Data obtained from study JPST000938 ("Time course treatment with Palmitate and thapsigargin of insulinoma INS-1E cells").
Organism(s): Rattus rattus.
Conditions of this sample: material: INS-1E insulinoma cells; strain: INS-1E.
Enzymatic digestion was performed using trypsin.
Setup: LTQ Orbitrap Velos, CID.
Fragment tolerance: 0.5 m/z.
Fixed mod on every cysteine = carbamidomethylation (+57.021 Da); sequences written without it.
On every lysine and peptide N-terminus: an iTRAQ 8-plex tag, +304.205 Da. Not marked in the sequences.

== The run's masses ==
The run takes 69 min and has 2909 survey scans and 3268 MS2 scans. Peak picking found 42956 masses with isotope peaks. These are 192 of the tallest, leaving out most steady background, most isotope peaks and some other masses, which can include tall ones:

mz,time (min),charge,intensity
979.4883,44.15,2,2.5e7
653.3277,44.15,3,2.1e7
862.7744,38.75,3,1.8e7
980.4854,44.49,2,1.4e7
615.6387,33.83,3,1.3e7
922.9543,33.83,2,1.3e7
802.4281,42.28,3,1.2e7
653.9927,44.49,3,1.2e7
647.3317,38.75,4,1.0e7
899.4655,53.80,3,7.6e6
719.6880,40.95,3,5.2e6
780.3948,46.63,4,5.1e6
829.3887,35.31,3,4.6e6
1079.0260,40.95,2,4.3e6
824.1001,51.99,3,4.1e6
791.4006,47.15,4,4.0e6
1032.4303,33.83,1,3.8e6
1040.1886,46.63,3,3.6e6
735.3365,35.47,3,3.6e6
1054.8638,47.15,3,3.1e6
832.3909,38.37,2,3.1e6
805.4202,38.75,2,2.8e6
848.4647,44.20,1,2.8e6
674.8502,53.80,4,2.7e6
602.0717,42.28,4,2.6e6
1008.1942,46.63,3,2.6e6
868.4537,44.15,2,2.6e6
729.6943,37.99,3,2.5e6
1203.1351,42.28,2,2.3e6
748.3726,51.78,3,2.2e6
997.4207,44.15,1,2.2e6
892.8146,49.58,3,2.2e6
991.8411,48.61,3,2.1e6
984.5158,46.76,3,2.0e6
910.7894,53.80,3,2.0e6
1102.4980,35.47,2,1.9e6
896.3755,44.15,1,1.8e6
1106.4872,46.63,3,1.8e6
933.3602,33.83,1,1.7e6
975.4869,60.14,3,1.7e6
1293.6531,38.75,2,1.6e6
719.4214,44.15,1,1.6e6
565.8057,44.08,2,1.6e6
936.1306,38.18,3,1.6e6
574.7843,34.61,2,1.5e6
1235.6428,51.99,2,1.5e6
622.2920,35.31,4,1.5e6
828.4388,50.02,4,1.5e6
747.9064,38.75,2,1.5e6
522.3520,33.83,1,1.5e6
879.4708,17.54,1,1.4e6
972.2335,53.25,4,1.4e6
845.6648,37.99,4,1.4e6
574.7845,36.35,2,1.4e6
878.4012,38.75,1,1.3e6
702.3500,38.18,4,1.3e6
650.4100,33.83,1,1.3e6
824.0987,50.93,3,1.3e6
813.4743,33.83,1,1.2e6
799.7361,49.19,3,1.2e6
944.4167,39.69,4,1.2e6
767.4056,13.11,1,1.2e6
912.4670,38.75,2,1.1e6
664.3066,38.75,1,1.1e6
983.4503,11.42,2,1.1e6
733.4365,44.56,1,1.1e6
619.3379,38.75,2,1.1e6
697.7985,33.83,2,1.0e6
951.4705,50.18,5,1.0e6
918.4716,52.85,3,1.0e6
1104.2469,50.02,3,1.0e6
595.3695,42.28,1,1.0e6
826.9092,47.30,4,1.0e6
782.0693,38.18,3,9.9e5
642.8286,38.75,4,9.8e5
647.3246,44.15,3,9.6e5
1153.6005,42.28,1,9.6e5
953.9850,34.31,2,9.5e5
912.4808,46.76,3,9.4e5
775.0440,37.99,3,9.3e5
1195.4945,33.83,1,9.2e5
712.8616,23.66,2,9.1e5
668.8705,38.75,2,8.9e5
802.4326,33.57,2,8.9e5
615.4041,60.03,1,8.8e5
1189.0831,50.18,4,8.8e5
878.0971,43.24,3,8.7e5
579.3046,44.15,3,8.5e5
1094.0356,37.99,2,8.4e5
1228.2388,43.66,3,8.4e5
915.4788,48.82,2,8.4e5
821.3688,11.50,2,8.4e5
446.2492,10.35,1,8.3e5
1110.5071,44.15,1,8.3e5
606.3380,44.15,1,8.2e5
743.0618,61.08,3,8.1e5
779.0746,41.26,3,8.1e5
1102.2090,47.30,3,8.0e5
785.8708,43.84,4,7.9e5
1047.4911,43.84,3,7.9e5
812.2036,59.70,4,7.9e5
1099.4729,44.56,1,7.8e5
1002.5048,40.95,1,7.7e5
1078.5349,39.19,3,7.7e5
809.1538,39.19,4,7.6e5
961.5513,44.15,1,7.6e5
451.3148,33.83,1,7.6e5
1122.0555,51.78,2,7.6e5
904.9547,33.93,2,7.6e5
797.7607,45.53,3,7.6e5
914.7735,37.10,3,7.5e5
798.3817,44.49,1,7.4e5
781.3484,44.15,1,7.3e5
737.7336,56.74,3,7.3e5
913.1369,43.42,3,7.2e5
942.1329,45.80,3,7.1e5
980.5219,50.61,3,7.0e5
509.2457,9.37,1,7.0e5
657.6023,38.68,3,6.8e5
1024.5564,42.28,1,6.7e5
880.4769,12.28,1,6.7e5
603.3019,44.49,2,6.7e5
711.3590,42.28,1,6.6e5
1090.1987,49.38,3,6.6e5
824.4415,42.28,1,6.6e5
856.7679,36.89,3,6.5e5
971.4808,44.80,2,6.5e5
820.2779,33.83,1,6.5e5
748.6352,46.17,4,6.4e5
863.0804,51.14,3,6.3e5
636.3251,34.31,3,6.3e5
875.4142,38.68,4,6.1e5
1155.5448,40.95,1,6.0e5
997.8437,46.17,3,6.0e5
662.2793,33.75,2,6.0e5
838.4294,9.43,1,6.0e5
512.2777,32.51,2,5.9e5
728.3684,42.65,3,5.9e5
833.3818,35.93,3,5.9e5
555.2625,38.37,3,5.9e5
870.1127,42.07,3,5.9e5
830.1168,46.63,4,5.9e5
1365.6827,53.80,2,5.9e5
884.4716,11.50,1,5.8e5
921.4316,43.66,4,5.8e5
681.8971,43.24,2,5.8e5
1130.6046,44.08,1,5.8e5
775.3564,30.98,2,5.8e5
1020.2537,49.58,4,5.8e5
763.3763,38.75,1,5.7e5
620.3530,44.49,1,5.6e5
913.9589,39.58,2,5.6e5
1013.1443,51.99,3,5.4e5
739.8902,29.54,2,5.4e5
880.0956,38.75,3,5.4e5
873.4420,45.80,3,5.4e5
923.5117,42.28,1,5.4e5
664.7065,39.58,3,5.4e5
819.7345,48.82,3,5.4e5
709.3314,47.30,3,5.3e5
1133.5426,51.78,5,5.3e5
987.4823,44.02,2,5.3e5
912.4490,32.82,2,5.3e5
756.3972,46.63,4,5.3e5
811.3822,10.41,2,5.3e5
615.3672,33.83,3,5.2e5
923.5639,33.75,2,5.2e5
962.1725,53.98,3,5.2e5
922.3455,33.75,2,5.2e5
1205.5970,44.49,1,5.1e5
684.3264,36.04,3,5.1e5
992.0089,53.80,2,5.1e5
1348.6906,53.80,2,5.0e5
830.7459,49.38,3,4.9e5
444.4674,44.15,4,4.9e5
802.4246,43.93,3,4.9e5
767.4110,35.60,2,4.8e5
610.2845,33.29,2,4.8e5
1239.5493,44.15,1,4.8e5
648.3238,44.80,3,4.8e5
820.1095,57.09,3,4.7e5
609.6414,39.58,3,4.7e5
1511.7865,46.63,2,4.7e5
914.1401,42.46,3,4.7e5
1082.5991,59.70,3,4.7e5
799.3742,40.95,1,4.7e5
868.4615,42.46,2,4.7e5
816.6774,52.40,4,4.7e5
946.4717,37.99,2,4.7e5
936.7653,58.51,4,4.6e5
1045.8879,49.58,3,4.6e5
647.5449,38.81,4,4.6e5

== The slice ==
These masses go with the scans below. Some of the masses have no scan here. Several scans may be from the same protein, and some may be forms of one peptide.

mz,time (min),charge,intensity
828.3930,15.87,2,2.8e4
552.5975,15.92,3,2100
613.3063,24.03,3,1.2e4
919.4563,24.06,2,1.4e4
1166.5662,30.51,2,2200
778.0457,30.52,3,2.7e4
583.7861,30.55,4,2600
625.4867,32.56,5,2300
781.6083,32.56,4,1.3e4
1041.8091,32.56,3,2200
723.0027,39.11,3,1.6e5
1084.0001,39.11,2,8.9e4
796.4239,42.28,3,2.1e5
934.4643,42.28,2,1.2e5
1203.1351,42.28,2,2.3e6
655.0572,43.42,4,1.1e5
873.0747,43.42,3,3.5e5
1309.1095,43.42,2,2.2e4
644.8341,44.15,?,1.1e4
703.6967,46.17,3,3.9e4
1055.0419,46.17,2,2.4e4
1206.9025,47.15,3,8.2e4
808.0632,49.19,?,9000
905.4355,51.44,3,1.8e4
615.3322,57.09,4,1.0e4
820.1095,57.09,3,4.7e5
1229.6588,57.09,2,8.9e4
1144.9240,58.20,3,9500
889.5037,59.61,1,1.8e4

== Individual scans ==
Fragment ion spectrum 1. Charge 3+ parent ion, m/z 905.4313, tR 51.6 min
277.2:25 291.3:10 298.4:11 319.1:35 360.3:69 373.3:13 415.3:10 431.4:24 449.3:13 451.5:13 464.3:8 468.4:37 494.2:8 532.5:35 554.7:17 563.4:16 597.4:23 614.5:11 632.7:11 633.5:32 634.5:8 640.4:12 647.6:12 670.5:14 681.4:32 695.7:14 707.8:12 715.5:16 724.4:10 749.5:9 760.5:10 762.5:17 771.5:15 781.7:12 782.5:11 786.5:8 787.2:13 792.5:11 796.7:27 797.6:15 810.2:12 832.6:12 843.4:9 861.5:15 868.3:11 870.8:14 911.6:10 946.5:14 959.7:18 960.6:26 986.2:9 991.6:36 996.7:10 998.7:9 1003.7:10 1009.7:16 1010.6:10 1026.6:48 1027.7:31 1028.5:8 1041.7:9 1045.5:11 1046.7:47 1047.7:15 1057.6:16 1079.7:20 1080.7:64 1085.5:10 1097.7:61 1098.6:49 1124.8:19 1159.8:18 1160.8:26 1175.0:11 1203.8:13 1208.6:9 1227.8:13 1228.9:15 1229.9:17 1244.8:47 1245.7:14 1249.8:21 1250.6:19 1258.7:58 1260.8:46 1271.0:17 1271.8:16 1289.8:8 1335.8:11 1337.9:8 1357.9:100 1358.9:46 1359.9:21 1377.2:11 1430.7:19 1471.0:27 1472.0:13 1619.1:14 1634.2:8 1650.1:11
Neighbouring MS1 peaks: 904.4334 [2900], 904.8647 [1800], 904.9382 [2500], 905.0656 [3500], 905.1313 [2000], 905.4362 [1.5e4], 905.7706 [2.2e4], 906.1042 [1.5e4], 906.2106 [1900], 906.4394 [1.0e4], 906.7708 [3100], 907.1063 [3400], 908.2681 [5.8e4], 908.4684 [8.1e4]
Peak assignments: {"y3+": 360.3, "y4+": 431.4, "b1+": 468.4, "y5+": 532.5, "y6+": 633.5, "y6+ M+1": 634.5, "b3+": 670.5, "y7+": 796.7, "y7+ M+1": 797.6, "y8+": 911.6, "y9+": 1026.6, "y9+ M+1": 1027.7, "b15++": 1041.7, "b6+": 1046.7, "b6+ M+1": 1047.7, "y19++": 1080.7, "y10+": 1097.7, "y10+ M+1": 1098.6, "b7+": 1159.8, "y11+": 1244.8, "y11+ M+1": 1245.7, "b8+": 1258.7, "b20++": 1271.0, "y12+ or b9+": 1357.9, "b10+": 1471.0, "b10+ M+1": 1472.0}
Leading candidate: YSDESCLVVLFADDYTTANAR
Confidence: 0.99
Protein: Protein XRP2 (Rp2, A6JZU2, Rattus norvegicus)

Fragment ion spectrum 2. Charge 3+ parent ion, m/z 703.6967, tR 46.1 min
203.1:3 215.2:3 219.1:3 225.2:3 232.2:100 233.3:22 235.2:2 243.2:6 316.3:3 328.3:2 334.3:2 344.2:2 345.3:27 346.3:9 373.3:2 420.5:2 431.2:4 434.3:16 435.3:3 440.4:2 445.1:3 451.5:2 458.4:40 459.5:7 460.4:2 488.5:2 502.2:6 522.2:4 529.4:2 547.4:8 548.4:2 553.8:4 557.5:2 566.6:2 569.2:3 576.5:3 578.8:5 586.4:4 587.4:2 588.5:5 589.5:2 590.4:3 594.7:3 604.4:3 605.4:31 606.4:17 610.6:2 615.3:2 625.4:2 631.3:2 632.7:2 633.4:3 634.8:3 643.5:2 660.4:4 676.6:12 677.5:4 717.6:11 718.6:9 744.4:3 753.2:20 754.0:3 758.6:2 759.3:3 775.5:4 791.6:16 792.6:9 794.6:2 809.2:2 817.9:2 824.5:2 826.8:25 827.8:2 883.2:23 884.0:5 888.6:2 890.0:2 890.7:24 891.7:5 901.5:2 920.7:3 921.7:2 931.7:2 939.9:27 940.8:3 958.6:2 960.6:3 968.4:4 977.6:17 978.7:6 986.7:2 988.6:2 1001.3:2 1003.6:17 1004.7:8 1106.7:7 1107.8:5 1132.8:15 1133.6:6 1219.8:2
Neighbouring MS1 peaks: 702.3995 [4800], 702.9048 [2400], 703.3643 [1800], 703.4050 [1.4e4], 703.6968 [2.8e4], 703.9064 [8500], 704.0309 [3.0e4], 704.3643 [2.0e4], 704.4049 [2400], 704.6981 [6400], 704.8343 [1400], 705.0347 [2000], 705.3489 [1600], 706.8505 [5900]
Peak assignments: {"y2+": 232.2, "y3+": 345.3, "b1+": 434.3, "b1+ M+1": 435.3, "y4+": 458.4, "y4+ M+1": 459.5, "b2-H2O+": 529.4, "b2+": 547.4, "b2+ M+1": 548.4, "y10++": 553.8, "a3+": 576.5, "b3+": 604.4, "y5+": 605.4, "y6+": 676.6, "y6+ M+1": 677.5, "b11++": 717.6, "b12++": 753.2, "b5+": 775.5, "y7+": 791.6, "y7+ M+1": 792.6, "b13++": 826.8, "b14++": 883.2, "b6+": 890.7, "b6+ M+1": 891.7, "b15++": 939.9, "y9+": 977.6, "y9+ M+1": 978.7, "b7+": 1003.6, "b7+ M+1": 1004.7, "y10+": 1106.7, "y10+ M+1": 1107.8, "b8+": 1132.8, "b8+ M+1": 1133.6, "y11+": 1219.8}
Leading candidate: ELGNGDIEGEDAFLLGR
Confidence: 0.99
Protein: Leucine zipper protein 1 (Luzp1, Q9ESV1, Rattus norvegicus)

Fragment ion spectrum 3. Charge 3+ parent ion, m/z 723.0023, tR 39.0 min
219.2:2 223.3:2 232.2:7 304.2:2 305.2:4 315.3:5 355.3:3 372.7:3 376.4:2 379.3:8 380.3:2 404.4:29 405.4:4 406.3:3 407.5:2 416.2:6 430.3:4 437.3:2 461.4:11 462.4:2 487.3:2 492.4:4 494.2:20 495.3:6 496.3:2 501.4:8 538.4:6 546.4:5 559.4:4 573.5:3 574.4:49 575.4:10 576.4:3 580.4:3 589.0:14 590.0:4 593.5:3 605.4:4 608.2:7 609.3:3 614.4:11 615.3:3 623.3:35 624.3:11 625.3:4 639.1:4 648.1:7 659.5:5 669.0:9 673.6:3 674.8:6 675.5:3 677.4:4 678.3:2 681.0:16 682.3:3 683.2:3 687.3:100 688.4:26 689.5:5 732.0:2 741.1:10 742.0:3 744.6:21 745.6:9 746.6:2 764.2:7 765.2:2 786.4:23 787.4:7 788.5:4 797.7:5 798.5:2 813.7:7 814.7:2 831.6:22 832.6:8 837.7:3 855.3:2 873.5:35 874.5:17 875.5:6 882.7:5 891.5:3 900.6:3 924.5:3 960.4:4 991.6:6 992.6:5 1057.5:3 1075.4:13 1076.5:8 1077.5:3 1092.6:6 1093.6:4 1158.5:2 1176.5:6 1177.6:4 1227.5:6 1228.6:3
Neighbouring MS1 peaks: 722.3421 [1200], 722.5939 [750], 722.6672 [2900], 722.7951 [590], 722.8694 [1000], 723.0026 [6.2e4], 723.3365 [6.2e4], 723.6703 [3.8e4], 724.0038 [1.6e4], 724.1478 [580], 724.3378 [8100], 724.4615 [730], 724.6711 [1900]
Peak assignments: {"y2+": 232.2, "a1+": 376.4, "y3+": 379.3, "y3+ M+1": 380.3, "b1+": 404.4, "b1+ M+1": 405.4, "b2+": 461.4, "b2+ M+1": 462.4, "y4+": 494.2, "y4+ M+1": 495.3, "b3+": 574.4, "b3+ M+1": 575.4, "y10++": 589.0, "y5+": 623.3, "y5+ M+1": 624.3, "y11++": 669.0, "y13++": 741.1, "b5+": 744.6, "b5+ M+1": 745.6, "y6+": 786.4, "y6+ M+1": 787.4, "b6+": 831.6, "b6+ M+1": 832.6, "y7+": 873.5, "y7+ M+1": 874.5, "y8+": 960.4, "b7+": 991.6, "b7+ M+1": 992.6, "y9+": 1075.4, "y9+ M+1": 1076.5, "b8+": 1092.6, "b8+ M+1": 1093.6, "y10+": 1176.5, "y10+ M+1": 1177.6}
Leading candidate: VGLIGSCTN[+0.9840]SSYEDM[+15.9949]GR
Confidence: 0.98
Protein: Aconitate hydratase, mitochondrial (Aco2, Q9ER34, Rattus norvegicus)

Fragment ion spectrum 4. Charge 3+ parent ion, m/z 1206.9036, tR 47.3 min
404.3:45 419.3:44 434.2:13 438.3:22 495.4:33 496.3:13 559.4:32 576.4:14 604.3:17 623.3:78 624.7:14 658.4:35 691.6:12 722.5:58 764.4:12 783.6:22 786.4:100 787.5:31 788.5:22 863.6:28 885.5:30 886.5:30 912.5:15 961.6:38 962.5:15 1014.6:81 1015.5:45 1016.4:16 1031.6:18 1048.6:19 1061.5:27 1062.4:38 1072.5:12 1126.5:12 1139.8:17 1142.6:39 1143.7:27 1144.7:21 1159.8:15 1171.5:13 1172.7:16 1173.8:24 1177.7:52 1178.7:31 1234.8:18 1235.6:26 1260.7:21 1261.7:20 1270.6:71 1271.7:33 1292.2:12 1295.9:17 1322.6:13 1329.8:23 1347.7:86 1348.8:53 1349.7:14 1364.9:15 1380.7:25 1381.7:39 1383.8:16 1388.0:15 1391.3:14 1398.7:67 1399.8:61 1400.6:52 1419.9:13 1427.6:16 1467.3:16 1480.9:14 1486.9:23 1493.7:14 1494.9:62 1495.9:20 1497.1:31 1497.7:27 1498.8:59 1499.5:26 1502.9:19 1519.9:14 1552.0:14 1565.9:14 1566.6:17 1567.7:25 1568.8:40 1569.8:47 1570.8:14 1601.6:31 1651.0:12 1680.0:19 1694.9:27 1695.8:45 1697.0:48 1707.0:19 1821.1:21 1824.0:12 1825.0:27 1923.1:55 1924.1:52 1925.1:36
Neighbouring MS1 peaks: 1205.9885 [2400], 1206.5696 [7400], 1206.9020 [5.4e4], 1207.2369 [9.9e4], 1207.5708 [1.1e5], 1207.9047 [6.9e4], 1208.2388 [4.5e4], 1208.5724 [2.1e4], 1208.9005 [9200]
Peak assignments: {"b1+": 404.3, "a3+": 576.4, "b3+": 604.3, "y5+": 623.3, "y6+": 786.4, "y6+ M+1": 787.5, "y7+": 885.5, "b14++": 912.5, "b6+": 961.6, "b6+ M+1": 962.5, "y8+": 1014.6, "y8+ M+1": 1015.5, "b7+": 1048.6, "b17++": 1061.5, "y9+": 1142.6, "y9+ M+1": 1143.7, "b8+": 1177.7, "b8+ M+1": 1178.7, "b9+": 1234.8, "y10+": 1270.6, "y10+ M+1": 1271.7, "b10-H2O+ or y23++": 1329.8, "b10+": 1347.7, "b10+ M+1": 1348.8, "y11-H2O+": 1380.7, "y11-NH3+": 1381.7, "y11+": 1398.7, "y11+ M+1": 1399.8, "b11+": 1494.9, "b11+ M+1": 1495.9, "y12+": 1497.7, "b24++": 1498.8, "b12+": 1565.9, "y13+": 1568.8, "y13+ M+1": 1569.8, "b13+": 1694.9, "b14+": 1824.0, "b15+": 1923.1, "b15+ M+1": 1924.1}
Leading candidate: VAEDLESEGLM[+15.9949]AEEVQAVQQQEVYGM[+31.9898]MPR
Confidence: 0.45
Other candidates: VAEDLESEGLM[+15.9949]AEEVQAVQQQEVYGMM[+31.9898]PR 0.40
These differ only in where the modification sits.
Protein: Spectrin alpha chain, non-erythrocytic 1 (Sptan1, P16086, Rattus norvegicus)

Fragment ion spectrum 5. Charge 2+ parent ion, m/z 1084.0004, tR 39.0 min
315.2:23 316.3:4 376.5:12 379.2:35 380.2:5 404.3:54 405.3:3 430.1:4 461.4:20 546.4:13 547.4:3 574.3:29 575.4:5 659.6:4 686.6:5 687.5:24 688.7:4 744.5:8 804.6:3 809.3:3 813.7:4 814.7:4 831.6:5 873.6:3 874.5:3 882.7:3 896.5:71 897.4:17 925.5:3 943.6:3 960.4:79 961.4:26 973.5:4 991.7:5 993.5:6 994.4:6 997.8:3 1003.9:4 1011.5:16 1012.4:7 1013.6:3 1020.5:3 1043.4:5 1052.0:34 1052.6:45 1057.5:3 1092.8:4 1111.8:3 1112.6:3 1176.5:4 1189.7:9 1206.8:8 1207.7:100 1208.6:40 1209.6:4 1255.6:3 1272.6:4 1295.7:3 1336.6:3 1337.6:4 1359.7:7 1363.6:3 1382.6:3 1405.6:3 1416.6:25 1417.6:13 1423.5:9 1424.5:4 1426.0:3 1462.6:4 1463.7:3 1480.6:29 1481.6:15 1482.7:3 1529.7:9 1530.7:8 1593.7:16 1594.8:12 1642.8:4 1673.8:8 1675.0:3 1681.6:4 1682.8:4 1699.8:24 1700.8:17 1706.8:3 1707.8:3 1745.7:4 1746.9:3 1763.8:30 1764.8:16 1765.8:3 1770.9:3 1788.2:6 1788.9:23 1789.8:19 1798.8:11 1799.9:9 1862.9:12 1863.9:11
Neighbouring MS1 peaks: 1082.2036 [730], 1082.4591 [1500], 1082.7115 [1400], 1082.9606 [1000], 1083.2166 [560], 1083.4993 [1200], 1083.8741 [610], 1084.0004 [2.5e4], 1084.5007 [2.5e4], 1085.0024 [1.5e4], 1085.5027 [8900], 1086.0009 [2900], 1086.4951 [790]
Same neutral mass as scan 3, in a different charge state and at about the same time. The peaks in common include scan 3's b3+, b5+, b6+, b7+, b8+, y3+, y8+ and y10+.
Peak assignments: {"a1+": 376.5, "y3+": 379.2, "y3+ M+1": 380.2, "b1+": 404.3, "b1+ M+1": 405.3, "b2+": 461.4, "a3+": 546.4, "b3+": 574.3, "b3+ M+1": 575.4, "a4+": 659.6, "b4+": 687.5, "b4+ M+1": 688.7, "b5+": 744.5, "b6-H2O+": 813.7, "b6+": 831.6, "y8+": 960.4, "y8+ M+1": 961.4, "b7+": 991.7, "y9-H2O+": 1057.5, "b8+": 1092.8, "y10+": 1176.5, "b9-H2O+": 1189.7, "b9+": 1207.7, "b9+ M+1": 1208.6, "y11+": 1336.6, "y12-H2O+": 1405.6, "y12+": 1423.5, "y12+ M+1": 1424.5, "y13-H2O+": 1462.6, "y13-H2O+ M+1": 1463.7, "y13+": 1480.6, "y13+ M+1": 1481.6, "y14+": 1593.7, "y14+ M+1": 1594.8, "b13+": 1673.8, "b13+ M+1": 1675.0, "y15+": 1706.8, "y15+ M+1": 1707.8, "y16-H2O+": 1745.7, "y16+": 1763.8, "y16+ M+1": 1764.8, "b14-H2O+": 1770.9, "b14+": 1788.9, "b14+ M+1": 1789.8}
Leading candidate: VGLIGSCTN[+0.9840]SSYEDM[+15.9949]GR
Confidence: 0.98
Protein: Aconitate hydratase, mitochondrial (Aco2, Q9ER34, Rattus norvegicus)

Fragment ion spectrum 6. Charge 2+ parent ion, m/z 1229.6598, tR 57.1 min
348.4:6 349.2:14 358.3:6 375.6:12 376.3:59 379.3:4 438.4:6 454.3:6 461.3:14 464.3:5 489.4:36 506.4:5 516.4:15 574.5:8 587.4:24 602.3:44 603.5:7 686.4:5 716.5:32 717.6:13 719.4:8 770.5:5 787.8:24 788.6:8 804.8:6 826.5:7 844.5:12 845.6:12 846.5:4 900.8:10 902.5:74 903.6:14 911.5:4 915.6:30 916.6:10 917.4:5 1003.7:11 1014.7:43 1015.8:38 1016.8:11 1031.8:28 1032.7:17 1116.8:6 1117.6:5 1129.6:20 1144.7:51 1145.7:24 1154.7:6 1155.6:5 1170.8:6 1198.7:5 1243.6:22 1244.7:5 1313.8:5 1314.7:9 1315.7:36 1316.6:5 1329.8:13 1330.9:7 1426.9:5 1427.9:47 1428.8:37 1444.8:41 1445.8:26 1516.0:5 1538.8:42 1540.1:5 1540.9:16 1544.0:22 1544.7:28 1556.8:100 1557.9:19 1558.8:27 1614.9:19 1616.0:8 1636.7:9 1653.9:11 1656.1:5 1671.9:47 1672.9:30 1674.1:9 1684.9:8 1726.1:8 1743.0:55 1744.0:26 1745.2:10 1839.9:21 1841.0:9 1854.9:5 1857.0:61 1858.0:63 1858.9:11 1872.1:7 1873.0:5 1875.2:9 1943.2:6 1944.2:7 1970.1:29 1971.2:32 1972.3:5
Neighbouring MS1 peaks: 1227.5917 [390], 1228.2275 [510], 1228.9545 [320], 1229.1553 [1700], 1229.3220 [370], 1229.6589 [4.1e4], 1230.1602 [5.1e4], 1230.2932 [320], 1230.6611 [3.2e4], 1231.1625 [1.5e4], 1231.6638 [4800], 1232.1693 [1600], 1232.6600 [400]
Peak assignments: {"a1+": 348.4, "b1+": 376.3, "a2+": 461.3, "b2+": 489.4, "y4+": 516.4, "a3+": 574.5, "y5+": 587.4, "b3+": 602.3, "b3+ M+1": 603.5, "y6+ or b4+": 716.5, "y8-H2O+": 826.5, "y8+": 844.5, "b6+": 902.5, "b6+ M+1": 903.6, "y9+": 915.6, "y9+ M+1": 916.6, "a7+": 1003.7, "y10+": 1014.7, "b7+": 1031.8, "b7+ M+1": 1032.7, "a8+": 1116.8, "y11+": 1129.6, "b8+": 1144.7, "b8+ M+1": 1145.7, "b9-NH3+": 1198.7, "y12+": 1243.6, "y12+ M+1": 1244.7, "y13+": 1314.7, "b10+": 1329.8, "b10+ M+1": 1330.9, "b11-H2O+": 1426.9, "y14+": 1427.9, "y14+ M+1": 1428.8, "b11+": 1444.8, "b11+ M+1": 1445.8, "b12+": 1544.0, "y15+": 1556.8, "y15+ M+1": 1557.9, "b13+": 1614.9, "b13+ M+1": 1616.0, "y16-H2O+ or b14-H2O+": 1653.9, "y16+ or b14+": 1671.9, "b15-NH3+": 1726.1, "y17+": 1743.0, "y17+ M+1": 1744.0, "y18-NH3+": 1839.9, "y18-NH3+ M+1": 1841.0, "y18+": 1857.0, "y18+ M+1": 1858.0, "b16+": 1872.1, "b16+ M+1": 1873.0, "b17+": 1943.2, "b17+ M+1": 1944.2, "y19+": 1970.1, "y19+ M+1": 1971.2}
Leading candidate: ALINADELANDVAGAEALLDR
Confidence: 0.99
Protein: Spectrin alpha chain, non-erythrocytic 1 (Sptan1, P16086, Rattus norvegicus)

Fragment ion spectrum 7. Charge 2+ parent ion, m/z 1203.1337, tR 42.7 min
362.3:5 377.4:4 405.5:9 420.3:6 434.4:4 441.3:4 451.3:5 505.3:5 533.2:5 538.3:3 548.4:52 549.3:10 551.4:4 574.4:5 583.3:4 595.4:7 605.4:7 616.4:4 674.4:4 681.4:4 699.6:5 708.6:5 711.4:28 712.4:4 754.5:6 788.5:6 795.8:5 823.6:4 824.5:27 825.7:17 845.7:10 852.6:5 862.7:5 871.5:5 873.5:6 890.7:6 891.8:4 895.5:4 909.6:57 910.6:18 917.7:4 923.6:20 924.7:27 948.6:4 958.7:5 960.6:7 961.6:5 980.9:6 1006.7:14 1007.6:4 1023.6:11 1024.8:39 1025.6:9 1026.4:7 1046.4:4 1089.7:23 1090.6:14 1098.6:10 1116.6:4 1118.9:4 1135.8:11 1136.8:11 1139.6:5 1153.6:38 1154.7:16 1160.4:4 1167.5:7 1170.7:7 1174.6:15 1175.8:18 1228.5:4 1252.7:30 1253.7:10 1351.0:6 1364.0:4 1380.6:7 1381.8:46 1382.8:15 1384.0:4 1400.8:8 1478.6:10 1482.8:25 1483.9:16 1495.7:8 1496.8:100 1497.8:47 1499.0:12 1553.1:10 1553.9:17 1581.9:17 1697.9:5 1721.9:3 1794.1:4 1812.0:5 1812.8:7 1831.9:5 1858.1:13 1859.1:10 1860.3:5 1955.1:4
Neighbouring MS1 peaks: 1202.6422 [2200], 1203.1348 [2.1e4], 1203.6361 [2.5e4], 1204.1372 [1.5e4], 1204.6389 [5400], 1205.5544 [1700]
Peak assignments: none made
Leading candidate: no confident match

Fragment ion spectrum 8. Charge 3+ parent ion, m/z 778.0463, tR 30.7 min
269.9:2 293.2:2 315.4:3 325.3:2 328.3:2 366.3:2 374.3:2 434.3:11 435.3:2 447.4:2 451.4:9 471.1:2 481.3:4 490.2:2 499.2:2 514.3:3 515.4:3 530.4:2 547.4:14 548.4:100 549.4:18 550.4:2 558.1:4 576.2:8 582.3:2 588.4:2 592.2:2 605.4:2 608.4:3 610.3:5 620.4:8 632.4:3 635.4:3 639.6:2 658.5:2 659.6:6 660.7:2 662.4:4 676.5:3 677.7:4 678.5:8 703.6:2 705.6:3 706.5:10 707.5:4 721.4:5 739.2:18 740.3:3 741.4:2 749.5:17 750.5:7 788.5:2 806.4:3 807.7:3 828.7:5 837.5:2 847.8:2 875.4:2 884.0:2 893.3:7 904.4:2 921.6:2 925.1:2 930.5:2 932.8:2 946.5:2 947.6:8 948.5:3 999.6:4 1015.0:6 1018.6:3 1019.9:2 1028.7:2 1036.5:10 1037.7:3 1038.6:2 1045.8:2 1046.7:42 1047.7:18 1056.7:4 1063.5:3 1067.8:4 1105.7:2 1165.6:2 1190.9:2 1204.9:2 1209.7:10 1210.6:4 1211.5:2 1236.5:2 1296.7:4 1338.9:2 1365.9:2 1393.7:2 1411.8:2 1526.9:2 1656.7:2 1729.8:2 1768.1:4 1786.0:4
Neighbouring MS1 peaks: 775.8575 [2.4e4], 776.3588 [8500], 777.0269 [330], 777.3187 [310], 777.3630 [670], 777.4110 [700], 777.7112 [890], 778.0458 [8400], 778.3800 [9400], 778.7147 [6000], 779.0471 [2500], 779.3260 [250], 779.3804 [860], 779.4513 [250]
Peak assignments: {"b1+": 434.3, "b1+ M+1": 435.3, "y1+": 451.4, "y2+": 548.4, "y2+ M+1": 549.4, "b3+": 620.4, "y3-H2O+": 659.6, "y3-H2O+ M+1": 660.7, "b10++": 706.5, "b4+": 749.5, "b4+ M+1": 750.5, "y4-H2O+": 788.5, "y4+": 806.4, "b6+": 947.6, "b6+ M+1": 948.5, "y6+": 1036.5, "b7+": 1046.7, "b7+ M+1": 1047.7, "b8+": 1209.7, "b8+ M+1": 1210.6, "b9+": 1296.7, "b10+": 1411.8}
Leading candidate: EGEEPTVYSDDEEPK
Confidence: 0.99
Protein: Membrane-associated progesterone receptor component 1 (Pgrmc1, P70580, Rattus norvegicus)

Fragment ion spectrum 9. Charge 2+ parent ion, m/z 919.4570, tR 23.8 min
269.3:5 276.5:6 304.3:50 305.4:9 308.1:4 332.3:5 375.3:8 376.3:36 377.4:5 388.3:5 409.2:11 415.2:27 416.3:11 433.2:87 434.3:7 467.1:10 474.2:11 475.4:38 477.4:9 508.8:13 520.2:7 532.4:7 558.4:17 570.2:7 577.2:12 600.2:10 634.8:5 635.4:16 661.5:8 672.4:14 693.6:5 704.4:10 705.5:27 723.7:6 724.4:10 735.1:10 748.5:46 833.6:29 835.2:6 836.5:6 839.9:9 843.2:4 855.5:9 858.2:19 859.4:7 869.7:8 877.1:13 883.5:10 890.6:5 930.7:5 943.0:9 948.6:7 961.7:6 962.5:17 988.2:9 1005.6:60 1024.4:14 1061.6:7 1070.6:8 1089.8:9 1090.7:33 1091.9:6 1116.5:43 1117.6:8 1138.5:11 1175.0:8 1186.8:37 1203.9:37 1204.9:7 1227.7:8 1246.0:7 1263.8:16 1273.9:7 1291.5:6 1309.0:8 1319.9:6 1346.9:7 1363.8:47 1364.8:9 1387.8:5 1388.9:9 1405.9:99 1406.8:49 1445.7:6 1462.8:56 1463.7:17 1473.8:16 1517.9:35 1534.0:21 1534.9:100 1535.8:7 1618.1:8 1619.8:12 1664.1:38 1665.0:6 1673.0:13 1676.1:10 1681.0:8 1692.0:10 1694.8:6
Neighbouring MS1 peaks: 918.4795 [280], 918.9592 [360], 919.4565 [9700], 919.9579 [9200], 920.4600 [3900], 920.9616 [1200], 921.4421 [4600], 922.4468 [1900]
Peak assignments: {"y2+": 304.3, "b1+": 376.3, "b1+ M+1": 377.4, "y3+": 433.2, "y3+ M+1": 434.3, "b2+": 475.4, "y10-H2O++ or b3-H2O+": 558.4, "y5+": 635.4, "b4+": 705.5, "y6+": 748.5, "b5+": 833.6, "y7-H2O+": 859.4, "b6+": 890.6, "y8-H2O+": 930.7, "y8+": 948.6, "b7+": 961.7, "y9+": 1005.6, "b8+": 1090.7, "b8+ M+1": 1091.9, "b9-NH3+": 1186.8, "b9+": 1203.9, "b9+ M+1": 1204.9, "b10-NH3+": 1273.9, "y12-NH3+": 1346.9, "y12+": 1363.8, "y12+ M+1": 1364.8, "b11-NH3+": 1388.9, "b11+": 1405.9, "b11+ M+1": 1406.8, "y13-NH3+": 1445.7, "y13+": 1462.8, "y13+ M+1": 1463.7, "b12-NH3+": 1517.9, "b12+": 1534.9, "b12+ M+1": 1535.8, "b13+": 1664.1, "b13+ M+1": 1665.0}
Leading candidate: AVTEQGAELSN[+0.9840]EER
Confidence: 0.99
Protein: 14-3-3 protein theta (Ywhaq, P68255, Rattus norvegicus)

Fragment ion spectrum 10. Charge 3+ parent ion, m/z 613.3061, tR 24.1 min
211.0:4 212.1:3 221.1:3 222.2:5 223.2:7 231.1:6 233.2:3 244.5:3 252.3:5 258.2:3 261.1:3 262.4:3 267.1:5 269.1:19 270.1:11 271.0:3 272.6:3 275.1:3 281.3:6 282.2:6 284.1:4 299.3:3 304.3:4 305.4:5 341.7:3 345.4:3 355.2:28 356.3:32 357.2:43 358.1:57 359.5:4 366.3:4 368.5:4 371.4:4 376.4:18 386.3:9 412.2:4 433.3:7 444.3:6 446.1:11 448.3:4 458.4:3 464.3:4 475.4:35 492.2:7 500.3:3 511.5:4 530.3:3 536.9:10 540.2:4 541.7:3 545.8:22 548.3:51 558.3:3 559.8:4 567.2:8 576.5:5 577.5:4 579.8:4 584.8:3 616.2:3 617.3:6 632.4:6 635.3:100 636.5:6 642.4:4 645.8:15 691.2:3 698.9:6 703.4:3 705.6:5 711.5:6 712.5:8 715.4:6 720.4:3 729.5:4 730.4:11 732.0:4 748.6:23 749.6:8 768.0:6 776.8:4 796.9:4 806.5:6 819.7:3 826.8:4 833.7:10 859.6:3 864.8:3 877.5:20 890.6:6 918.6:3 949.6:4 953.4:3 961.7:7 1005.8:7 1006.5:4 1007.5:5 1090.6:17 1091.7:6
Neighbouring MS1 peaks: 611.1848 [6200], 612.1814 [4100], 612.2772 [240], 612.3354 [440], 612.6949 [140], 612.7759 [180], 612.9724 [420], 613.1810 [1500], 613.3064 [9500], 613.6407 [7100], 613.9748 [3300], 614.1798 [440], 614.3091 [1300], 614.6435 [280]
The same neutral mass as scan 9, at another charge and at about the same time. The peaks in common include that scan's b5+, b6+, b7+, b8+, y2+, y3+, y5+ and y6+.
Peak assignments: {"y2+": 304.3, "b1+": 376.4, "y3+": 433.3, "b6++": 446.1, "b2+": 475.4, "b8-H2O++": 536.9, "b8++": 545.8, "y4+": 548.3, "b3+": 576.5, "y5+": 635.3, "y5+ M+1": 636.5, "b10++": 645.8, "b4+": 705.6, "y6-H2O+": 730.4, "y6+": 748.6, "y6+ M+1": 749.6, "b5+": 833.7, "y7+": 877.5, "b6+": 890.6, "b7+": 961.7, "b8+": 1090.6, "b8+ M+1": 1091.7}
Leading candidate: AVTEQGAELSN[+0.9840]EER
Confidence: 0.99
Protein: 14-3-3 protein theta (Ywhaq, P68255, Rattus norvegicus)

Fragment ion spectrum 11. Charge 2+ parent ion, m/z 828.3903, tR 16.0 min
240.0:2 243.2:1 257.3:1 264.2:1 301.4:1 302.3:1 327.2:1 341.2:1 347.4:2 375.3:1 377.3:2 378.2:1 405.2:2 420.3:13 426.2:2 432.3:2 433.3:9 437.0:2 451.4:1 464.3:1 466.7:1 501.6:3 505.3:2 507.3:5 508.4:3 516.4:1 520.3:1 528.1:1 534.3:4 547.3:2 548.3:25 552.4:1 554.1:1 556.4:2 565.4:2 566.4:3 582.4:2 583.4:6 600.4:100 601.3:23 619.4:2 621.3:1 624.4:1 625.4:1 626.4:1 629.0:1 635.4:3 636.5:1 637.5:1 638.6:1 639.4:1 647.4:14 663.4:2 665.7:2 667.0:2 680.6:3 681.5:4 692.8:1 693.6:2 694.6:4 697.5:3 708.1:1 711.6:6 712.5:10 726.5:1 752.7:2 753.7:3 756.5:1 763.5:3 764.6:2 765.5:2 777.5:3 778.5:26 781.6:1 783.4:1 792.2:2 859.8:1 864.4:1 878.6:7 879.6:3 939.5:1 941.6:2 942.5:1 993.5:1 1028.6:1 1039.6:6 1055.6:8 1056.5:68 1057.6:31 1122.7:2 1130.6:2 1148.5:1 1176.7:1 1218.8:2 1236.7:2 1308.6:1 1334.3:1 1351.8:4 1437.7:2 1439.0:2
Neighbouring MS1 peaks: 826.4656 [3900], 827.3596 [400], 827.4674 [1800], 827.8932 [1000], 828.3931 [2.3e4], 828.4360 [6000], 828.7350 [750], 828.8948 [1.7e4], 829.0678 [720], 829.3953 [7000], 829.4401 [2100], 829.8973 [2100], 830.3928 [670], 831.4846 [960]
Peak assignments: {"b1+": 420.3, "b2+": 534.3, "y5-H2O+": 582.4, "y5-NH3+": 583.4, "y5+": 600.4, "y5+ M+1": 601.3, "a3+": 635.4, "b3+": 663.4, "y6-H2O+": 697.5, "b4+": 778.5, "y7+": 878.6, "y7+ M+1": 879.6, "b5+": 941.6, "b5+ M+1": 942.5, "b6-NH3+": 1039.6, "b6+": 1056.5, "b6+ M+1": 1057.6, "y9+": 1122.7, "y10+": 1236.7}
Leading candidate: DNEDYDPQTVR
Confidence: 0.99
Protein: ubiquitinyl hydrolase 1 (Usp9x, A0A0G2K2C7, Rattus norvegicus)

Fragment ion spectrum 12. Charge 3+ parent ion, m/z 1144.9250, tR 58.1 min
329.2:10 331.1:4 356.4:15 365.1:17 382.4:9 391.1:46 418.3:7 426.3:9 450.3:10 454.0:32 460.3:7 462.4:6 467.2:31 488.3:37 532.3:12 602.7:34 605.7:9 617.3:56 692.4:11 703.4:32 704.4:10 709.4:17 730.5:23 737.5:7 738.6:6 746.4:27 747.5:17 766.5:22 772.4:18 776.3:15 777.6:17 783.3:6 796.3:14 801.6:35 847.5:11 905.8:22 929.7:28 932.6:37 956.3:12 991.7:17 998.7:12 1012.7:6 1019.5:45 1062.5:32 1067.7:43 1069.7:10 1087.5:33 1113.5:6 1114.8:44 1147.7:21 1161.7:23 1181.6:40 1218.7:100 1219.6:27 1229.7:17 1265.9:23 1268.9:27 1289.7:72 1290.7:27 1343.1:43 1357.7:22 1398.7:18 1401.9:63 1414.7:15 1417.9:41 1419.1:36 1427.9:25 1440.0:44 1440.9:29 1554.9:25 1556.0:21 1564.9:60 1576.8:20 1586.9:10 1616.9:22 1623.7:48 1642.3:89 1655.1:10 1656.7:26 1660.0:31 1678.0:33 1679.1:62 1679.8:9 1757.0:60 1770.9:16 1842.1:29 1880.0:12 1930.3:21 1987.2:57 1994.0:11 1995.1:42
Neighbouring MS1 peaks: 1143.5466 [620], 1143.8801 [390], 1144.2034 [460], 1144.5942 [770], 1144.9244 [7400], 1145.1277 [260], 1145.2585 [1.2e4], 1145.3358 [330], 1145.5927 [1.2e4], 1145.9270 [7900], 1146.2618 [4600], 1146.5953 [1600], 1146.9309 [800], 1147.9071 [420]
Peak assignments: {"y4+": 488.3, "y5+": 617.3, "y6+": 730.5, "b12++": 783.3, "y7+": 801.6, "y8+": 929.7, "b6+": 932.6, "a7+": 991.7, "b8+": 1147.7, "b9+": 1218.7, "b9+ M+1": 1219.6, "b10+": 1289.7, "b10+ M+1": 1290.7, "b11+": 1417.9, "y13+": 1440.0, "y13+ M+1": 1440.9, "y14+": 1554.9, "y14+ M+1": 1556.0, "b12+": 1564.9, "b13-H2O+": 1660.0, "b13+": 1678.0, "b16+": 1994.0}
Leading candidate: SLQADISQAAQM[+15.9949]INSDPNDALQALEILSR
Confidence: 0.99
Protein: Solute carrier family 25 member 3 (Tmpo, A0A8I6AFR4, Rattus norvegicus)

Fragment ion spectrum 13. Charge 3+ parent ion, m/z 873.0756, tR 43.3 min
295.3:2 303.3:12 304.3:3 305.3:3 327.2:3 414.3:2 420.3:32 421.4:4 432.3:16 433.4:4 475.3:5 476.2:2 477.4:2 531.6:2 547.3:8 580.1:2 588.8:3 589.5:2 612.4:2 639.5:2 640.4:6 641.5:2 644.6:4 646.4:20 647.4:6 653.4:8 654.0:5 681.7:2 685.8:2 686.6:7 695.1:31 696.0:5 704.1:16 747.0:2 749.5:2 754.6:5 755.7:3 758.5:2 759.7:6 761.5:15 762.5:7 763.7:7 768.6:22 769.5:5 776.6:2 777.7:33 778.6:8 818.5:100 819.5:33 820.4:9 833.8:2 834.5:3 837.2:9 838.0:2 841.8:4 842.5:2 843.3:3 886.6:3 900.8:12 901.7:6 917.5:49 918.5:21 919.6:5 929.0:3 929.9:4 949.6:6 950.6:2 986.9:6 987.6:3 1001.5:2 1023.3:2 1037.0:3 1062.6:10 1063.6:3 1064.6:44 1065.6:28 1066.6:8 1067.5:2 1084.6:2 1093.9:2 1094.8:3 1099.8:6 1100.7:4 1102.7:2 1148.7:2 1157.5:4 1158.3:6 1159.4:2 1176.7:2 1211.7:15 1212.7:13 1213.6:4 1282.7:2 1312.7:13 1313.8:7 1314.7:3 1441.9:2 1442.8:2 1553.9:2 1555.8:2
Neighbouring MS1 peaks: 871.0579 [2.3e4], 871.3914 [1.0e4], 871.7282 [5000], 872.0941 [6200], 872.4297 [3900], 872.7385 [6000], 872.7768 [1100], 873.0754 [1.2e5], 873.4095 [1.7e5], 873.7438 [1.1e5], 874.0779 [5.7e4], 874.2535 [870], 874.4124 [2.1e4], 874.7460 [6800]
Peak assignments: {"y3+": 303.3, "b1+": 420.3, "b1+ M+1": 421.4, "y4+": 432.3, "y4+ M+1": 433.4, "b6++": 475.3, "b2+": 477.4, "y5+": 547.3, "a3+": 612.4, "b3+": 640.4, "b3+ M+1": 641.5, "y6+": 646.4, "y6+ M+1": 647.4, "b9++": 653.4, "b10-H2O++": 695.1, "b10++": 704.1, "y7+": 761.5, "y7+ M+1": 762.5, "b11-H2O++": 768.6, "b11++": 777.7, "y8+": 818.5, "y8+ M+1": 819.5, "b5+": 834.5, "b13++": 900.8, "y9+": 917.5, "y9+ M+1": 918.5, "b14++": 929.0, "b6+": 949.6, "b6+ M+1": 950.6, "b7+": 1062.6, "b7+ M+1": 1063.6, "y10+": 1064.6, "y10+ M+1": 1065.6, "b18++": 1158.3, "b8+": 1176.7, "y11+": 1211.7, "y11+ M+1": 1212.7, "y12+": 1312.7, "y12+ M+1": 1313.8, "y13+": 1441.9, "y13+ M+1": 1442.8, "y14+": 1555.8}
Leading candidate: N[+0.9840]GYHGDLNETFFVGDVDEGAR
Confidence: 0.95
Protein: Methionine aminopeptidase (Metap1, D3ZE72, Rattus norvegicus)

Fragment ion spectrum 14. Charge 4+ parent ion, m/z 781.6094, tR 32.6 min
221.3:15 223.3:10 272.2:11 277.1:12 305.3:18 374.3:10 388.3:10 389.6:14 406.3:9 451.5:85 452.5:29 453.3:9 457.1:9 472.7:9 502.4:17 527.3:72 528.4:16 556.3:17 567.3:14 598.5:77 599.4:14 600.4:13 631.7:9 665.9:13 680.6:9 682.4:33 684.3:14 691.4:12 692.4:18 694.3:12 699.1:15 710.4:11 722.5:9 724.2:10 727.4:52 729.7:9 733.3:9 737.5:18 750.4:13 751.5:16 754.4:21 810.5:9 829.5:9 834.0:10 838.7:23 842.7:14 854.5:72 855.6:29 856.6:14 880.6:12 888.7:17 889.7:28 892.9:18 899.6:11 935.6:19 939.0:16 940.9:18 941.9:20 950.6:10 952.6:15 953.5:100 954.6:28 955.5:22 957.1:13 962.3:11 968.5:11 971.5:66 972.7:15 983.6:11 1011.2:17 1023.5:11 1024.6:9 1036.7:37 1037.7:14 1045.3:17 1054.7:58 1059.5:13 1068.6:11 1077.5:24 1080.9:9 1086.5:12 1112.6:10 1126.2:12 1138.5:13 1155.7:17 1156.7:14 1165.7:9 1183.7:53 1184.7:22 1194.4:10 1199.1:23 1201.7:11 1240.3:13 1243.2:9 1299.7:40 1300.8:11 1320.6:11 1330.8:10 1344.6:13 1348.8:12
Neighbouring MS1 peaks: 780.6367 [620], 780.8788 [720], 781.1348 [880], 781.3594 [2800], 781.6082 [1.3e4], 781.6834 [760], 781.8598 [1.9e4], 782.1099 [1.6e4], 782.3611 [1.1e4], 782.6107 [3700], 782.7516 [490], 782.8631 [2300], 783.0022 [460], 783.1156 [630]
Peak assignments: {"y1+": 451.5, "b2+": 567.3, "y2+": 598.5, "y2+ M+1": 599.4, "b3+": 682.4, "y3+": 727.4, "b5+": 854.5, "b5+ M+1": 855.6, "b10++": 888.7, "b6-H2O+": 935.6, "b6+": 953.5, "b6+ M+1": 954.6, "b11++ or y10-H2O++": 962.3, "y5+": 971.5, "y5+ M+1": 972.7, "b7-H2O+": 1036.7, "b7-H2O+ M+1": 1037.7, "b7+": 1054.7, "y6+": 1086.5, "b8+": 1183.7, "b8+ M+1": 1184.7, "b15++": 1199.1, "y7+": 1201.7, "y8+": 1348.8}
Leading candidate: FDDGDVTECKM[+15.9949]DDDEEM[+15.9949]K
Confidence: 0.99
Protein: ubiquitinyl hydrolase 1 (Usp9x, A0A0G2K2C7, Rattus norvegicus)

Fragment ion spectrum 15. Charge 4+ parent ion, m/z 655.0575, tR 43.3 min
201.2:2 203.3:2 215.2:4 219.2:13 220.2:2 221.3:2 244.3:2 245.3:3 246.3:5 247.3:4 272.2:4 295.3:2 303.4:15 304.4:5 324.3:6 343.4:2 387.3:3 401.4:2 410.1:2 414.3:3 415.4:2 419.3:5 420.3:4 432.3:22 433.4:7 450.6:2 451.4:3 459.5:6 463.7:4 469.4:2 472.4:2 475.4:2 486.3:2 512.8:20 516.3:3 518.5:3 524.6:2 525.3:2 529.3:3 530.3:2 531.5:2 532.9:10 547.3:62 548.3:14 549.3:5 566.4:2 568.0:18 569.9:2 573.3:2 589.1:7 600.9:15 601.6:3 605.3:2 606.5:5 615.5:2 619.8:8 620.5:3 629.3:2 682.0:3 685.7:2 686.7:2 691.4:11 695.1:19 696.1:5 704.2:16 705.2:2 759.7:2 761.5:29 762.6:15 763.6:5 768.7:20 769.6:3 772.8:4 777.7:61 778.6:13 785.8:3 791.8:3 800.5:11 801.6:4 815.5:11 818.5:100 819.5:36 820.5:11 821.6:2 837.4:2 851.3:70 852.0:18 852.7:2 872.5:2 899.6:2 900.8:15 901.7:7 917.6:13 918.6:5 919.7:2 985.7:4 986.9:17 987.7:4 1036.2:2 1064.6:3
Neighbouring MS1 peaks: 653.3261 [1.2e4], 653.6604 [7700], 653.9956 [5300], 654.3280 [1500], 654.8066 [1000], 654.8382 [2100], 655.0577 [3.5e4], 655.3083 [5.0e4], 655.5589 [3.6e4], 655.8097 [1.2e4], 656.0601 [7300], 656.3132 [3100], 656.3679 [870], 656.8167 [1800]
The same neutral mass as scan 13, at another charge and at about the same time. The peaks in common include scan 13's b13++, y3+, y4+, y5+, y7+, y8+, y9+ and y10+.
Peak assignments: {"y2+": 246.3, "y3+": 303.4, "y4+": 432.3, "y4+ M+1": 433.4, "y5-H2O+": 529.3, "y10++": 532.9, "y5+": 547.3, "y5+ M+1": 548.3, "y11++": 606.5, "b10-H2O++": 695.1, "b10++": 704.2, "y7+": 761.5, "y7+ M+1": 762.6, "b11-H2O++": 768.7, "b11++": 777.7, "y8-H2O+": 800.5, "y8-H2O+ M+1": 801.6, "y8+": 818.5, "y8+ M+1": 819.5, "b12++": 851.3, "b13++": 900.8, "y9+": 917.6, "y9+ M+1": 918.6, "b15++": 986.9, "b16++": 1036.2, "y10+": 1064.6}
Leading candidate: N[+0.9840]GYHGDLNETFFVGDVDEGAR
Confidence: 0.70
Other candidates: NGYHGDLN[+0.9840]ETFFVGDVDEGAR 0.15
These differ only in where the modification sits.
Protein: Methionine aminopeptidase (Metap1, D3ZE72, Rattus norvegicus)

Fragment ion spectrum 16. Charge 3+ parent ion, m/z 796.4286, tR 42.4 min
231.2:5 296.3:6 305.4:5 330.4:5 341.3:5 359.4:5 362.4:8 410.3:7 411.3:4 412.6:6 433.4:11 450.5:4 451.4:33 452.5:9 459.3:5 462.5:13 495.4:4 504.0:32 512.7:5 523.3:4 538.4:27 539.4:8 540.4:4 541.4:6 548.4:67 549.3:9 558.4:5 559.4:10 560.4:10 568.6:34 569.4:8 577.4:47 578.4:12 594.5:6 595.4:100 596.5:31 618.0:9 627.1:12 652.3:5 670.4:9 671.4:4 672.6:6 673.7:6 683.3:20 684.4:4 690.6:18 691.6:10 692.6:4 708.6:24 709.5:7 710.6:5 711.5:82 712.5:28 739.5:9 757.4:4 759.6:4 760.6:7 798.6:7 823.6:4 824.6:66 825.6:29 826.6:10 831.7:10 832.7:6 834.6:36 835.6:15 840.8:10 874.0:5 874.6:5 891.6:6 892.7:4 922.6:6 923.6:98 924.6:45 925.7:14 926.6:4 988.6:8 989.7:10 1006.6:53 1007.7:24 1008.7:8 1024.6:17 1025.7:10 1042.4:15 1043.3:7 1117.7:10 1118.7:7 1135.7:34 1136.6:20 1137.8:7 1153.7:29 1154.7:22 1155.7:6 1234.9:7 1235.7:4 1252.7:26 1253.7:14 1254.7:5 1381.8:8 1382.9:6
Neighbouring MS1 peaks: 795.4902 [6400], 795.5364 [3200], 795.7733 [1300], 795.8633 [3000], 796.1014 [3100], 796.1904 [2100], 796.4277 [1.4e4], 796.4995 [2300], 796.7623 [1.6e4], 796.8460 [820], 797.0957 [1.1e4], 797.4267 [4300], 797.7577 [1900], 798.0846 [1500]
Peak assignments: {"b1+": 362.4, "b2+": 433.4, "y1+": 451.4, "y1+ M+1": 452.5, "b6++": 462.5, "y8++": 504.0, "y2+": 538.4, "y2+ M+1": 539.4, "b3+": 548.4, "b3+ M+1": 549.3, "y9-H2O++": 559.4, "y9++": 568.6, "y3-H2O+ or b8++": 577.4, "y3+": 595.4, "y3+ M+1": 596.5, "y10++ or b9-H2O++": 618.0, "b9++": 627.1, "y4-H2O+": 690.6, "y4+": 708.6, "y4+ M+1": 709.5, "b4+": 711.5, "b4+ M+1": 712.5, "b12-H2O++": 759.6, "b5+": 824.6, "b5+ M+1": 825.6, "b14-H2O++": 831.7, "y6-H2O+": 834.6, "y6-H2O+ M+1": 835.6, "b14++": 840.8, "y7-H2O+": 891.6, "b6+": 923.6, "b6+ M+1": 924.6, "y8-H2O+": 988.6, "y8-NH3+": 989.7, "y8+": 1006.6, "y8+ M+1": 1007.7, "b7+": 1024.6, "b7+ M+1": 1025.7, "y9-H2O+": 1117.7, "y9+": 1135.7, "y9+ M+1": 1136.6, "b8+": 1153.7, "b8+ M+1": 1154.7, "b9+": 1252.7, "b9+ M+1": 1253.7, "b10+": 1381.8, "b10+ M+1": 1382.9}
Leading candidate: GADYLVTEVEN[-17.0265]GGSLGSK
Confidence: 0.30
Protein: Pyruvate kinase PKM (Pkm, P11980, Rattus norvegicus), if the peptide is right

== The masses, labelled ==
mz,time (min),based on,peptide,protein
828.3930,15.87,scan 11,DNEDYDPQTVR,Usp9x
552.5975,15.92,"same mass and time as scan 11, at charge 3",DNEDYDPQTVR,Usp9x
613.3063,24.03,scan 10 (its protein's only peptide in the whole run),AVTEQGAELSN[+0.9840]EER,Ywhaq (rests on one peptide)
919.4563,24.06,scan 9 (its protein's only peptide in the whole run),AVTEQGAELSN[+0.9840]EER,Ywhaq (rests on one peptide)
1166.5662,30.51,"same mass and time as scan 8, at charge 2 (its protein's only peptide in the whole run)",EGEEPTVYSDDEEPK,Pgrmc1 (rests on one peptide)
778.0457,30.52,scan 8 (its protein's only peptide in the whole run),EGEEPTVYSDDEEPK,Pgrmc1 (rests on one peptide)
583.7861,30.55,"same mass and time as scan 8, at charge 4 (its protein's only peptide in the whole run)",EGEEPTVYSDDEEPK,Pgrmc1 (rests on one peptide)
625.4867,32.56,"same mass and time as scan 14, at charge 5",FDDGDVTECKM[+15.9949]DDDEEM[+15.9949]K,Usp9x
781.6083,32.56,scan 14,FDDGDVTECKM[+15.9949]DDDEEM[+15.9949]K,Usp9x
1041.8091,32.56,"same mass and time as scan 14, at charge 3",FDDGDVTECKM[+15.9949]DDDEEM[+15.9949]K,Usp9x
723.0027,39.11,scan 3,VGLIGSCTN[+0.9840]SSYEDM[+15.9949]GR,Aco2
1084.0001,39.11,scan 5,VGLIGSCTN[+0.9840]SSYEDM[+15.9949]GR,Aco2
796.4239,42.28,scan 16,GADYLVTEVEN[-17.0265]GGSLGSK (only a guess),"Pkm, if the peptide is right"
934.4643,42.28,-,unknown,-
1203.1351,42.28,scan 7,unknown,-
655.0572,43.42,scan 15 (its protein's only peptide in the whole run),N[+0.9840]GYHGDLNETFFVGDVDEGAR (site uncertain),Metap1 (rests on one peptide)
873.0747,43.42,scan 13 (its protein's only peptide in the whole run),N[+0.9840]GYHGDLNETFFVGDVDEGAR,Metap1 (rests on one peptide)
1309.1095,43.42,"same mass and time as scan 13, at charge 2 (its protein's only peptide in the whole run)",N[+0.9840]GYHGDLNETFFVGDVDEGAR,Metap1 (rests on one peptide)
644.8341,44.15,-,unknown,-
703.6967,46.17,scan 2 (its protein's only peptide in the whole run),ELGNGDIEGEDAFLLGR,Luzp1 (rests on one peptide)
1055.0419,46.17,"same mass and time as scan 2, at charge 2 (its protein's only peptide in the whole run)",ELGNGDIEGEDAFLLGR,Luzp1 (rests on one peptide)
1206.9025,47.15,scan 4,VAEDLESEGLM[+15.9949]AEEVQAVQQQEVYGM[+31.9898]MPR (site uncertain),Sptan1
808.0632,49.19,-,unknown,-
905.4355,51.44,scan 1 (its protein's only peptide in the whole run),YSDESCLVVLFADDYTTANAR,Rp2 (rests on one peptide)
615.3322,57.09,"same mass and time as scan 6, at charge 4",ALINADELANDVAGAEALLDR,Sptan1
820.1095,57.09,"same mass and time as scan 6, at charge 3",ALINADELANDVAGAEALLDR,Sptan1
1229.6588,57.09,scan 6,ALINADELANDVAGAEALLDR,Sptan1
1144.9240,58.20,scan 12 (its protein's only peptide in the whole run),SLQADISQAAQM[+15.9949]INSDPNDALQALEILSR,Tmpo (rests on one peptide)
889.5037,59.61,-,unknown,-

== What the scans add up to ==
- Scans 4 and 6: 2 peptides of Spectrin alpha chain, non-erythrocytic 1 (Sptan1, P16086, Rattus norvegicus). These scans cover residues 382-402 and 1153-1181 of its 2472 residues.
- Scans 11 and 14: 2 peptides of ubiquitinyl hydrolase 1 (Usp9x, A0A0G2K2C7, Rattus norvegicus). These scans cover residues 638-648 and 1905-1922 of its 2559 residues.